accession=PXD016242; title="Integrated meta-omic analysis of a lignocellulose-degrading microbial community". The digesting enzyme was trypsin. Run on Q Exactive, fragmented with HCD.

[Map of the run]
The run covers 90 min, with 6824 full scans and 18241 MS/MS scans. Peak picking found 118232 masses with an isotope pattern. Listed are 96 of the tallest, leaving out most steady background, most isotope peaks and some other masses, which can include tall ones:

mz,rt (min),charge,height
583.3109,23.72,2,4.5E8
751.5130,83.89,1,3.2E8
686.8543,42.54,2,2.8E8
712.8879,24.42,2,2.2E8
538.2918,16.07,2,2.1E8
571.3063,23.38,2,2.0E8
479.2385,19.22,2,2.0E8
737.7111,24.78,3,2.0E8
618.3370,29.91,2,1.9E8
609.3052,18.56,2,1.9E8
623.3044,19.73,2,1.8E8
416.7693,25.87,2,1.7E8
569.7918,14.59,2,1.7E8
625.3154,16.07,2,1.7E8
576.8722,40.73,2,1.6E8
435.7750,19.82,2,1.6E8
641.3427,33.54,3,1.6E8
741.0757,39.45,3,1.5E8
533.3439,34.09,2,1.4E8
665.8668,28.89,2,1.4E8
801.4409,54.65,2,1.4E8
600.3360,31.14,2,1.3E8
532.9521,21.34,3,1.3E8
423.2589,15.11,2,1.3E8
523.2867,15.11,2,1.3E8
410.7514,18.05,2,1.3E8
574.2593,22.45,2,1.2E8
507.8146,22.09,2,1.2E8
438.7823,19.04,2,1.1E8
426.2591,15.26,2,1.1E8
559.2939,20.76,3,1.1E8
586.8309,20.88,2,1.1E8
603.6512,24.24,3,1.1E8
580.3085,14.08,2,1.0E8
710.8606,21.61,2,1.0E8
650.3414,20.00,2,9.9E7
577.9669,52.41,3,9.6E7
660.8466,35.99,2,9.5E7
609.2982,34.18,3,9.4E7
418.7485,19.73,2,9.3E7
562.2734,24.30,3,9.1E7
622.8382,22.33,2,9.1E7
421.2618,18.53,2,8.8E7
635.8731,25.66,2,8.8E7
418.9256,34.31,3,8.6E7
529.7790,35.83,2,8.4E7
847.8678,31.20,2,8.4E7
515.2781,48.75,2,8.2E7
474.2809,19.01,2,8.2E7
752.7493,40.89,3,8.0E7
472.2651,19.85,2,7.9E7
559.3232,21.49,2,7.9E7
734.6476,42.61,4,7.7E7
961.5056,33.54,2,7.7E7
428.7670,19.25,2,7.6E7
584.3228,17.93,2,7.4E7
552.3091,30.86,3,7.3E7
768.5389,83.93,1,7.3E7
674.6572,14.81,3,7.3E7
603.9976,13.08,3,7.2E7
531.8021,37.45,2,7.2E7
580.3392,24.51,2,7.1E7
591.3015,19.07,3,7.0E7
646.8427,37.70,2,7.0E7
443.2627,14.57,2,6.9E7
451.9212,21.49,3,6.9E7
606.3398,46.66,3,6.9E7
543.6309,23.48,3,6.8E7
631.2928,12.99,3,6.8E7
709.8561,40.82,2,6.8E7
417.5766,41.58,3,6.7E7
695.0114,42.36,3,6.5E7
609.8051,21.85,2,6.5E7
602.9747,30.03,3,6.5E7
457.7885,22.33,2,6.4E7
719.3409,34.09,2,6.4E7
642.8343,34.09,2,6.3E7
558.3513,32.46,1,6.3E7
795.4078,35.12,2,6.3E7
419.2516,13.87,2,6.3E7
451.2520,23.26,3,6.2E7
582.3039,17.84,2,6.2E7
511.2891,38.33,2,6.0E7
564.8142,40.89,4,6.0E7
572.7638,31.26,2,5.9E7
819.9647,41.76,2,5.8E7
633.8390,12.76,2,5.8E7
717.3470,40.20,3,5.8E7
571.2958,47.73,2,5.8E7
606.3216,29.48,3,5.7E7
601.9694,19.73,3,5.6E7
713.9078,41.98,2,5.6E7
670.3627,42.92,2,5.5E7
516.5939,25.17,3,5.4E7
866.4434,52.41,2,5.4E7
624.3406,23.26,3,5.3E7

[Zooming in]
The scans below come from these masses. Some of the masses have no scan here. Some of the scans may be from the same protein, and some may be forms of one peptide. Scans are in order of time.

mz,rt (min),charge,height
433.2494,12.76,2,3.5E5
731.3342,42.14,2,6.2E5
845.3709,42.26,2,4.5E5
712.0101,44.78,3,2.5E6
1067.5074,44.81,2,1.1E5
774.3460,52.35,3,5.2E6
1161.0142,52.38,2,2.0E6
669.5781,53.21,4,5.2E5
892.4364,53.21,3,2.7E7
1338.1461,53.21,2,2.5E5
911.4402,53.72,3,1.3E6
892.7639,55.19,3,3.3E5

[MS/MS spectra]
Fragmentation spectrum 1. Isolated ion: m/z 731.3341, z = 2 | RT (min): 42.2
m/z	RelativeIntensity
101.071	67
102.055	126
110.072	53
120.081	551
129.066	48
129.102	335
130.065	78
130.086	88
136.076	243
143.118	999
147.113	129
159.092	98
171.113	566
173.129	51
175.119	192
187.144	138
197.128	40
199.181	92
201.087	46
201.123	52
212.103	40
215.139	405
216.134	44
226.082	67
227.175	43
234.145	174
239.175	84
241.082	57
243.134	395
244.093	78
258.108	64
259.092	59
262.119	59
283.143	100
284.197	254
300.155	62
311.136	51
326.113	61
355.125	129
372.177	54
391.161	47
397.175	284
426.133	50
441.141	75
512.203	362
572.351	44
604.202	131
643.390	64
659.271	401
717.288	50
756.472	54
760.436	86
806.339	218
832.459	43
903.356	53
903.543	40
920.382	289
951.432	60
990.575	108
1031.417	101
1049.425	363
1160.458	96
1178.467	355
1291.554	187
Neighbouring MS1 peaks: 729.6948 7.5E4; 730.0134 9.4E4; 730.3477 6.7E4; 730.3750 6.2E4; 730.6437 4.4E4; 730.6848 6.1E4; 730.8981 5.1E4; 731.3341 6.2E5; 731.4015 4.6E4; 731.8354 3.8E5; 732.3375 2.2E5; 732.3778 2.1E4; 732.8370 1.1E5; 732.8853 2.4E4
Fragment assignments: 147.113 = y1 | 234.145 = y2 | 397.175 = y3 | 512.203 = y4 | 659.271 = y5 | 806.339 = y6 | 920.382 = y7 | 1049.425 = y8 | 1178.467 = y9 | 1291.554 = y10 | 171.113 = b2 | 284.197 = b3 | 129.102 = y1-H2O | 130.086 = y1-NH3 | 216.134 = y2-H2O | 903.356 = y7-NH3 | 1031.417 = y8-H2O | 1160.458 = y9-H2O | 143.118 = a2 | 199.181 = int(IL-CO) | 215.139 = int(LE-CO) | 226.082 = int(EN-H2O) | 227.175 = int(IL) | 241.082 = int(EE-H2O) | 243.134 = int(LE) | 244.093 = int(EN) | 259.092 = int(EE) | 262.119 = int(NF) | 372.177 = int(LEE) | 391.161 = int(ENF) | 426.133 = int(FDM(diox)) | 102.055 = imm E | 120.081 = imm F
Call: GILEENFFDM(diox)SK
Confidence in the match: fairly confident, 90%
Protein: Pyrophosphate--fructose 6-phosphate 1-phosphotransferase (pfp, A3DCA6, Acetivibrio thermocellus)

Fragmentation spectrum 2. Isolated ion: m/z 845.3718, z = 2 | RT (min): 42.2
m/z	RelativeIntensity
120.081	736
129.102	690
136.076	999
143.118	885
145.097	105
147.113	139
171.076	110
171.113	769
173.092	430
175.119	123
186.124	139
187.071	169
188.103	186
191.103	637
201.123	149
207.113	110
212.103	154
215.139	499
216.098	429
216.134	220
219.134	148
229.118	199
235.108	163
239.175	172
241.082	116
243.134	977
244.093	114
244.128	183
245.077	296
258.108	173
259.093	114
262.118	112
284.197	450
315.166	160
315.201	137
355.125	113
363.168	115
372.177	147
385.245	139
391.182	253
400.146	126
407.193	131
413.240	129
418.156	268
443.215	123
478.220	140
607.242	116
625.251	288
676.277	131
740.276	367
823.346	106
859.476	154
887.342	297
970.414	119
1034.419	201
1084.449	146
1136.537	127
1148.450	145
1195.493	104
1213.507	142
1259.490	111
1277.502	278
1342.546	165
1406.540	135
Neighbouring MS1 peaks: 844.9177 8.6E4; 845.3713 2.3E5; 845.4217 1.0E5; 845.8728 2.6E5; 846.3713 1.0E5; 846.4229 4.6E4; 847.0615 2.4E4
Relative to scan 1, the neutral mass is about 228.08 Da heavier. Recurring here: scan 1's b2 and b3. Shifted by that mass: that scan's y3 to 625.251 (y5 here), y4 to 740.276 (y6 here), y5 to 887.342 (y7 here), y6 to 1034.419 (y8 here), y7 to 1148.450 (y9 here).
Fragment assignments: 391.182 = y3 | 478.220 = y4 | 625.251 = y5 | 740.276 = y6 | 887.342 = y7 | 1034.419 = y8 | 1148.450 = y9 | 1277.502 = y10 | 1406.540 = y11 | 171.113 = b2 | 284.197 = b3 | 413.240 = b4 | 245.077 = y2-H2O | 607.242 = y5-H2O | 676.277 = y6-CH4SO | 823.346 = y7-CH4SO | 970.414 = y8-CH4SO | 1213.507 = y10-CH4SO | 1259.490 = y10-H2O | 1342.546 = y11-CH4SO | 1195.493 = b10-NH3 | 143.118 = a2 | 385.245 = a4 | 363.168 = int(M(ox)SK) | 372.177 = int(LEE) | 120.081 = imm F
Call: GILEENFFDM(ox)SKED
Confidence in the match: confident, 99%
Protein: Pyrophosphate--fructose 6-phosphate 1-phosphotransferase (pfp, A3DCA6, Acetivibrio thermocellus)

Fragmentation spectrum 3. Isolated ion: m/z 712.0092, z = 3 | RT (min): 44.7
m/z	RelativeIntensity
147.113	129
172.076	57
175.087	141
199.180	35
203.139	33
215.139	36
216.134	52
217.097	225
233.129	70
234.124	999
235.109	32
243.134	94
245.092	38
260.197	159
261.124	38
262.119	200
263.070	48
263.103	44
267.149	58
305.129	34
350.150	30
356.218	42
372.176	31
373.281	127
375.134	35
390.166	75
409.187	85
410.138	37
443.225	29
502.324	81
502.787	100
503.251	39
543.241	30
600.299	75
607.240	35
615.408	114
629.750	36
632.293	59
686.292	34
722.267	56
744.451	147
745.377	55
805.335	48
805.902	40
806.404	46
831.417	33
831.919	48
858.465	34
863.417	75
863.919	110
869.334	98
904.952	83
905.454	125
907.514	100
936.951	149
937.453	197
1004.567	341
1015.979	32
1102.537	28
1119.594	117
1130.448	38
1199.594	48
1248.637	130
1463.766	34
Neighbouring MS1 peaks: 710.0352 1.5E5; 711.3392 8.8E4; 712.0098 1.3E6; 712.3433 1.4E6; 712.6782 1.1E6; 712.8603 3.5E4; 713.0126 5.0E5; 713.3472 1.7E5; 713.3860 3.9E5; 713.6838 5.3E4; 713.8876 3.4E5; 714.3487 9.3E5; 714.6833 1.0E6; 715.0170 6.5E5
Fragment assignments: 147.113 = y1 | 260.197 = y2 | 373.281 = y3 | 502.324 = y4 | 615.408 = y5 | 744.451 = y6 | 907.514 = y7 | 1004.567 = y8 | 502.787 = y8^2 | 1119.594 = y9 | 1248.637 = y10 | 1463.766 = y12 | 805.902 = y13^2 | 863.417 = y14^2 | 936.951 = y15^2 | 262.119 = b2 | 409.187 = b3 | 1130.448 = b9 | 831.417 = y14-CH4SO^2 | 904.952 = y15-CH4SO^2 | 245.092 = b2-NH3 | 234.124 = a2 | 215.139 = int(EL-CO) | 216.134 = int(SK) | 233.129 = int(PY-CO) | 235.109 = int(FD-CO) | 243.134 = int(EL) | 261.124 = int(PY) | 263.070 = int(DM(ox)) | 263.103 = int(FD) | 356.218 = int(LEL) | 372.176 = int(ELE) | 390.166 = int(PYE) | 410.138 = int(FDM(ox)) | 503.251 = int(PYEL) | 632.293 = int(PYELE) | 745.377 = int(PYELEL) | 806.404 = y13^2+i | 831.919 = y14-CH4SO^2+i | 863.919 = y14^2+i | 905.454 = y15-CH4SO^2+i | 937.453 = y15^2+i
Call: NFFDM(ox)SKEDPYELELLK
Confidence in the match: confident, 99%
Protein: Pyrophosphate--fructose 6-phosphate 1-phosphotransferase (pfp, A3DCA6, Acetivibrio thermocellus)

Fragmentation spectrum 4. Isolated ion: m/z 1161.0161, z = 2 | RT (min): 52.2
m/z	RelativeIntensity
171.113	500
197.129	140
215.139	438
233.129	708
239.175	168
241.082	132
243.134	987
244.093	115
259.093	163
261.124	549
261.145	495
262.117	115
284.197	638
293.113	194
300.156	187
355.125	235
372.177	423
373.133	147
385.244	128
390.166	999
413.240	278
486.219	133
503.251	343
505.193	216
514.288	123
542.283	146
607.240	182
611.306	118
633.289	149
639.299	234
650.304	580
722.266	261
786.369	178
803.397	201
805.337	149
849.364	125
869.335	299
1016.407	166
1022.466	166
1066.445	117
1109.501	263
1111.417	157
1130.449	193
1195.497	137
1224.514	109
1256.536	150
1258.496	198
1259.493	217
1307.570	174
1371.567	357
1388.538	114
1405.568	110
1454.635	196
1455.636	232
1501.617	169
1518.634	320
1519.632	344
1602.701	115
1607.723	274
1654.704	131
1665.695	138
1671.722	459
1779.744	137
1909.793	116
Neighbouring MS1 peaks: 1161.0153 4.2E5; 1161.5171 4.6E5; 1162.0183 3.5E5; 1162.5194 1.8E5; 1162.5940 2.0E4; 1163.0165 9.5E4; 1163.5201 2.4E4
Against scan 2, this peptide measures about 631.29 Da heavier. Shared peaks include that scan's b2, b3 and b4. Shifted by that mass: scan 2's y3 to 1022.466 (y8 here), y4 to 1109.501 (y9 here), y5 to 1256.536 (y10 here), y6 to 1371.567 (y11 here), y7 to 1518.634 (y12 here).
Fragment assignments: 261.145 = y2 | 650.304 = y5 | 1022.466 = y8 | 1109.501 = y9 | 1256.536 = y10 | 1371.567 = y11 | 1518.634 = y12 | 1665.695 = y13 | 1779.744 = y14 | 171.113 = b2 | 284.197 = b3 | 413.240 = b4 | 542.283 = b5 | 803.397 = b7 | 1671.722 = b14 | 243.134 = y2-H2O | 372.177 = y3-H2O | 1307.570 = y11-CH4SO | 1454.635 = y12-CH4SO | 1501.617 = y12-NH3 | 639.299 = b6-NH3 | 786.369 = b7-NH3 | 1195.497 = b10-NH3 | 1607.723 = b14-CH4SO | 1654.704 = b14-NH3 | 385.244 = a4 | 514.288 = a5 | 233.129 = int(PY-CO) | 241.082 = int(EE-H2O) | 244.093 = int(EN) | 259.093 = int(EE) | 261.124 = int(PY) | 262.117 = int(NF) | 293.113 = int(YE) | 355.125 = int(EEN-H2O) | 373.133 = int(EEN) | 390.166 = int(PYE) | 486.219 = int(LEEN) | 503.251 = int(PYEL) | 505.193 = int(EDPY) | 1455.636 = y12-CH4SO+i | 1519.632 = y12+i
Call: GILEENFFDM(ox)SKEDPYELE
Confidence in the match: confident, 99%
Protein: Pyrophosphate--fructose 6-phosphate 1-phosphotransferase (pfp, A3DCA6, Acetivibrio thermocellus)

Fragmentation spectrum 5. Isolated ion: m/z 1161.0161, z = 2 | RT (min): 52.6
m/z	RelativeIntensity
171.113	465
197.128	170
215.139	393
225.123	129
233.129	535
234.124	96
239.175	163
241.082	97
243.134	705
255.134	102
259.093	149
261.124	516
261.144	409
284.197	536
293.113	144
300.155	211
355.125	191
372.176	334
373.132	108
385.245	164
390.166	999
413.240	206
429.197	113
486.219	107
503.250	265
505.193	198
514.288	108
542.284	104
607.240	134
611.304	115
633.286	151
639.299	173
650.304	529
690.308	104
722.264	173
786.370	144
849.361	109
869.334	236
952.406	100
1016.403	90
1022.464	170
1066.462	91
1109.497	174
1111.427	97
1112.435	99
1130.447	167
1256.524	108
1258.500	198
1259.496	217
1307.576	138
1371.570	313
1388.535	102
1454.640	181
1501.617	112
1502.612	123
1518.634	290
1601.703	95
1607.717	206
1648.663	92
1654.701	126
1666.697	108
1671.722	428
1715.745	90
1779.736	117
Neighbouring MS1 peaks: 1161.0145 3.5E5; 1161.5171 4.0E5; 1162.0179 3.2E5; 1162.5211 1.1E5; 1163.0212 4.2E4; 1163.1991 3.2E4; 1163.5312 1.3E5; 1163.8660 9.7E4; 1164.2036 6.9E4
The same precursor as scan 4 and at about the same time. Recurring here: scan 4's y2, y5, y8, y9, y10, y11, y12 and y14.
Fragment assignments: 261.144 = y2 | 650.304 = y5 | 1022.464 = y8 | 1109.497 = y9 | 1256.524 = y10 | 1371.570 = y11 | 1518.634 = y12 | 1779.736 = y14 | 171.113 = b2 | 284.197 = b3 | 413.240 = b4 | 542.284 = b5 | 1671.722 = b14 | 243.134 = y2-H2O | 372.176 = y3-H2O | 1454.640 = y12-CH4SO | 1501.617 = y12-NH3 | 1601.703 = y13-CH4SO | 1648.663 = y13-NH3 | 1715.745 = y14-CH4SO | 639.299 = b6-NH3 | 786.370 = b7-NH3 | 1607.717 = b14-CH4SO | 1654.701 = b14-NH3 | 385.245 = a4 | 514.288 = a5 | 233.129 = int(PY-CO) | 241.082 = int(EE-H2O) | 259.093 = int(EE) | 261.124 = int(PY) | 293.113 = int(YE) | 355.125 = int(EEN-H2O) | 373.132 = int(EEN) | 390.166 = int(PYE) | 486.219 = int(LEEN) | 503.250 = int(PYEL) | 505.193 = int(EDPY) | 1502.612 = y12-NH3+i
Call: GILEENFFDM(ox)SKEDPYELE
Confidence in the match: confident, 99%
Protein: Pyrophosphate--fructose 6-phosphate 1-phosphotransferase (pfp, A3DCA6, Acetivibrio thermocellus)

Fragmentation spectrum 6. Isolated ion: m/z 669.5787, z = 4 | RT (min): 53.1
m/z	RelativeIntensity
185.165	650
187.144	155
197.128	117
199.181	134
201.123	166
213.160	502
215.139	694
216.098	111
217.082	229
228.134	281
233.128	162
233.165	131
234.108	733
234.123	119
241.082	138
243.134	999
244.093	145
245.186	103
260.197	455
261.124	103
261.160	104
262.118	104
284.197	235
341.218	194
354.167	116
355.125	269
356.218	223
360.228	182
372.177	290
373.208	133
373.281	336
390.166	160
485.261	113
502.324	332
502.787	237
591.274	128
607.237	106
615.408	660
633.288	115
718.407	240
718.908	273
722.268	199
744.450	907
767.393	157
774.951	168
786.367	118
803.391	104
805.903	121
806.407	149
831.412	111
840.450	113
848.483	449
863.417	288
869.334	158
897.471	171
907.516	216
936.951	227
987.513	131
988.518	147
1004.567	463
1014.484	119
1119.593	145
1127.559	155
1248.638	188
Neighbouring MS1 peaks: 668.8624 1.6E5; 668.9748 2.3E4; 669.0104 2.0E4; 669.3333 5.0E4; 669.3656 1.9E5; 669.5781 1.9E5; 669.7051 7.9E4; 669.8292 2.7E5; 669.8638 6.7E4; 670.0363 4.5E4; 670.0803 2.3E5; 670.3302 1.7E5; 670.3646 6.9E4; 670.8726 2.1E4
Against scan 4, this peptide measures about 354.27 Da heavier. Recurring here: scan 4's b3 and b7. Shifted by that mass: that scan's y2 to 615.408 (y5 here), y5 to 1004.567 (y8 here).
Fragment assignments: 260.197 = y2 | 373.281 = y3 | 187.144 = y3^2 | 502.324 = y4 | 615.408 = y5 | 744.450 = y6 | 907.516 = y7 | 1004.567 = y8 | 502.787 = y8^2 | 1119.593 = y9 | 1248.638 = y10 | 805.903 = y13^2 | 863.417 = y14^2 | 936.951 = y15^2 | 284.197 = b3 | 803.391 = b7 | 831.412 = y14-CH4SO^2 | 786.367 = b7-NH3 | 354.167 = int(LEE-H2O) | 356.218 = int(ILE) | 372.177 = int(LEE) | 390.166 = int(PYE) | 485.261 = int(ILEE) | 806.407 = y13^2+i
Call: GILEENFFDM(ox)SKEDPYELELLK
Confidence in the match: confident, 99%
Protein: Pyrophosphate--fructose 6-phosphate 1-phosphotransferase (pfp, A3DCA6, Acetivibrio thermocellus)

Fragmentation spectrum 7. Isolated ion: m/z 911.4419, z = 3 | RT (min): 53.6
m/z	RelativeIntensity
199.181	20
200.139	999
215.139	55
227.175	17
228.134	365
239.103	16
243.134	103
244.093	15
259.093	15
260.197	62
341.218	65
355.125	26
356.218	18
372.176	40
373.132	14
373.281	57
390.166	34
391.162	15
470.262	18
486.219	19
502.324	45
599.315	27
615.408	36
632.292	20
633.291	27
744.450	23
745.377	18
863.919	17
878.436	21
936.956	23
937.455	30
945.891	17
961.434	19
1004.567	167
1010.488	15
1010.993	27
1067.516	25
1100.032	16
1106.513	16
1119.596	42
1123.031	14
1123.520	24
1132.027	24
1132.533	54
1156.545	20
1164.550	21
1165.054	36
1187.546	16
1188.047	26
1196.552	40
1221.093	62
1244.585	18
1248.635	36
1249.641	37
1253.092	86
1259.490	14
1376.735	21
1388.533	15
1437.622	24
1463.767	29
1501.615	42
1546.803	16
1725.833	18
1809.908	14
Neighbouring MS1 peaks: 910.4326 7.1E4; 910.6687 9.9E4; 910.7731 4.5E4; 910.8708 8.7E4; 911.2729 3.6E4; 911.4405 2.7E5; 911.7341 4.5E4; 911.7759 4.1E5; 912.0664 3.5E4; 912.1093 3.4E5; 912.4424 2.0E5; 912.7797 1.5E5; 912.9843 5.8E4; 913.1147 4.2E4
Compared with scan 6, the neutral mass is about 57.02 Da heavier. Recurring here: that scan's y3, y4, y5, y6, y8, y9, y10 and y15^2. Moved by the same mass: that scan's b3 to 341.218.
Fragment assignments: 260.197 = y2 | 373.281 = y3 | 502.324 = y4 | 615.408 = y5 | 744.450 = y6 | 1004.567 = y8 | 1119.596 = y9 | 1248.635 = y10 | 1376.735 = y11 | 1463.767 = y12 | 1725.833 = y14 | 936.956 = y15^2 | 1010.488 = y16^2 | 1067.516 = y17^2 | 1132.027 = y18^2 | 1196.552 = y19^2 | 1253.092 = y20^2 | 228.134 = b2 | 341.218 = b3 | 470.262 = b4 | 1546.803 = y13-CH4SO | 1100.032 = y18-CH4SO^2 | 1123.031 = y18-H2O^2 | 1123.520 = y18-NH3^2 | 1164.550 = y19-CH4SO^2 | 1187.546 = y19-H2O^2 | 1188.047 = y19-NH3^2 | 1221.093 = y20-CH4SO^2 | 1244.585 = y20-NH3^2 | 200.139 = a2 | 199.181 = int(IL-CO) | 215.139 = int(LE-CO) | 227.175 = int(IL) | 243.134 = int(LE) | 244.093 = int(EN) | 259.093 = int(EE) | 356.218 = int(ILE) | 372.176 = int(LEE) | 390.166 = int(PYE) | 391.162 = int(ENF) | 486.219 = int(LEEN) | 632.292 = int(PYELE) | 745.377 = int(PYELEL) | 937.455 = y15^2+i | 1010.993 = y16^2+i | 1132.533 = y18^2+i | 1165.054 = y19-CH4SO^2+i | 1249.641 = y10+i
Call: (cam)-GILEENFFDM(ox)SKEDPYELELLK
Confidence in the match: leaning, 70%
Protein: Pyrophosphate--fructose 6-phosphate 1-phosphotransferase (pfp, A3DCA6, Acetivibrio thermocellus), if the peptide is right

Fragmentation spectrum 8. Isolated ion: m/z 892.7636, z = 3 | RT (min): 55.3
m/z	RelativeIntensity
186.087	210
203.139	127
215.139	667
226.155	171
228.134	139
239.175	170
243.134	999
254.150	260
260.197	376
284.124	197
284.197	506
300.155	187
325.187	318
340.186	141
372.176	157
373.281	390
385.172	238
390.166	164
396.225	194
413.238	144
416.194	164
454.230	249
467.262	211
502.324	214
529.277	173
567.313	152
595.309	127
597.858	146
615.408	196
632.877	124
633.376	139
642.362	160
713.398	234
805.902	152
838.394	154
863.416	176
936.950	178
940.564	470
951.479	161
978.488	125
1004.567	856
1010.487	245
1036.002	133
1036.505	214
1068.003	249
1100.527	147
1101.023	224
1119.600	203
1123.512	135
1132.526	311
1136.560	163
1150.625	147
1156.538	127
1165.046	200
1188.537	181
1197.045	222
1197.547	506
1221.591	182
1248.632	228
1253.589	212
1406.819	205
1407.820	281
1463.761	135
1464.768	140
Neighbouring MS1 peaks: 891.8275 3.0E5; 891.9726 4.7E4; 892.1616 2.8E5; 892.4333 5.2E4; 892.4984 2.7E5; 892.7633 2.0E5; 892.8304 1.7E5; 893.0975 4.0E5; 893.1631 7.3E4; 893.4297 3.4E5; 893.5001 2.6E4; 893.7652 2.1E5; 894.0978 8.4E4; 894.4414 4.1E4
Against scan 6, this peptide measures about 0.98 Da heavier. The peaks in common include scan 6's y4, y5, y8, y9, y10, y13^2, y14^2 and y15^2.
Fragment assignments: 260.197 = y2 | 373.281 = y3 | 502.324 = y4 | 615.408 = y5 | 1004.567 = y8 | 1119.600 = y9 | 1248.632 = y10 | 1463.761 = y12 | 805.902 = y13^2 | 863.416 = y14^2 | 936.950 = y15^2 | 1010.487 = y16^2 | 1068.003 = y17^2 | 1132.526 = y18^2 | 1197.045 = y19^2 | 1253.589 = y20^2 | 284.197 = b3 | 413.238 = b4 | 978.488 = y16-CH4SO^2 | 1036.002 = y17-CH4SO^2 | 1100.527 = y18-CH4SO^2 | 1123.512 = y18-H2O^2 | 1165.046 = y19-CH4SO^2 | 1188.537 = y19-NH3^2 | 1221.591 = y20-CH4SO^2 | 372.176 = int(LEE) | 390.166 = int(PYE) | 1036.505 = y17-CH4SO^2+i | 1101.023 = y18-CH4SO^2+i | 1197.547 = y19^2+i | 1464.768 = y12+i
Call: GILEEN(deam)FFDM(ox)SKEDPYELELLK
Confidence in the match: confident, 99%
Protein: Pyrophosphate--fructose 6-phosphate 1-phosphotransferase (pfp, A3DCA6, Acetivibrio thermocellus)

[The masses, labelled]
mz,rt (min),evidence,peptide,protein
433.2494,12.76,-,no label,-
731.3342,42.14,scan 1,GILEENFFDM(diox)SK,pfp
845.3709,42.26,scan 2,GILEENFFDM(ox)SKED,pfp
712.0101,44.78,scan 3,NFFDM(ox)SKEDPYELELLK,pfp
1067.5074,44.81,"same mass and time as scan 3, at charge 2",NFFDM(ox)SKEDPYELELLK,pfp
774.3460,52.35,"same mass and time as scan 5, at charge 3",GILEENFFDM(ox)SKEDPYELE,pfp
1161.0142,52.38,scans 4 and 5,GILEENFFDM(ox)SKEDPYELE,pfp
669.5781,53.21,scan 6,GILEENFFDM(ox)SKEDPYELELLK,pfp
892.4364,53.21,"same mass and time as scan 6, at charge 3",GILEENFFDM(ox)SKEDPYELELLK,pfp
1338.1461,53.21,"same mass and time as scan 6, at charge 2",GILEENFFDM(ox)SKEDPYELELLK,pfp
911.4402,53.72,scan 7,(cam)-GILEENFFDM(ox)SKEDPYELELLK (uncertain),"pfp, if the peptide is right"
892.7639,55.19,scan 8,GILEEN(deam)FFDM(ox)SKEDPYELELLK,pfp

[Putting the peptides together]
- Scans 1, 2, 3, 4, 5, 6 and 8: 5 peptides of Pyrophosphate--fructose 6-phosphate 1-phosphotransferase (pfp, A3DCA6, Acetivibrio thermocellus). These scans cover residues 49-70 of its 415 residues. Scan 7 may belong here too.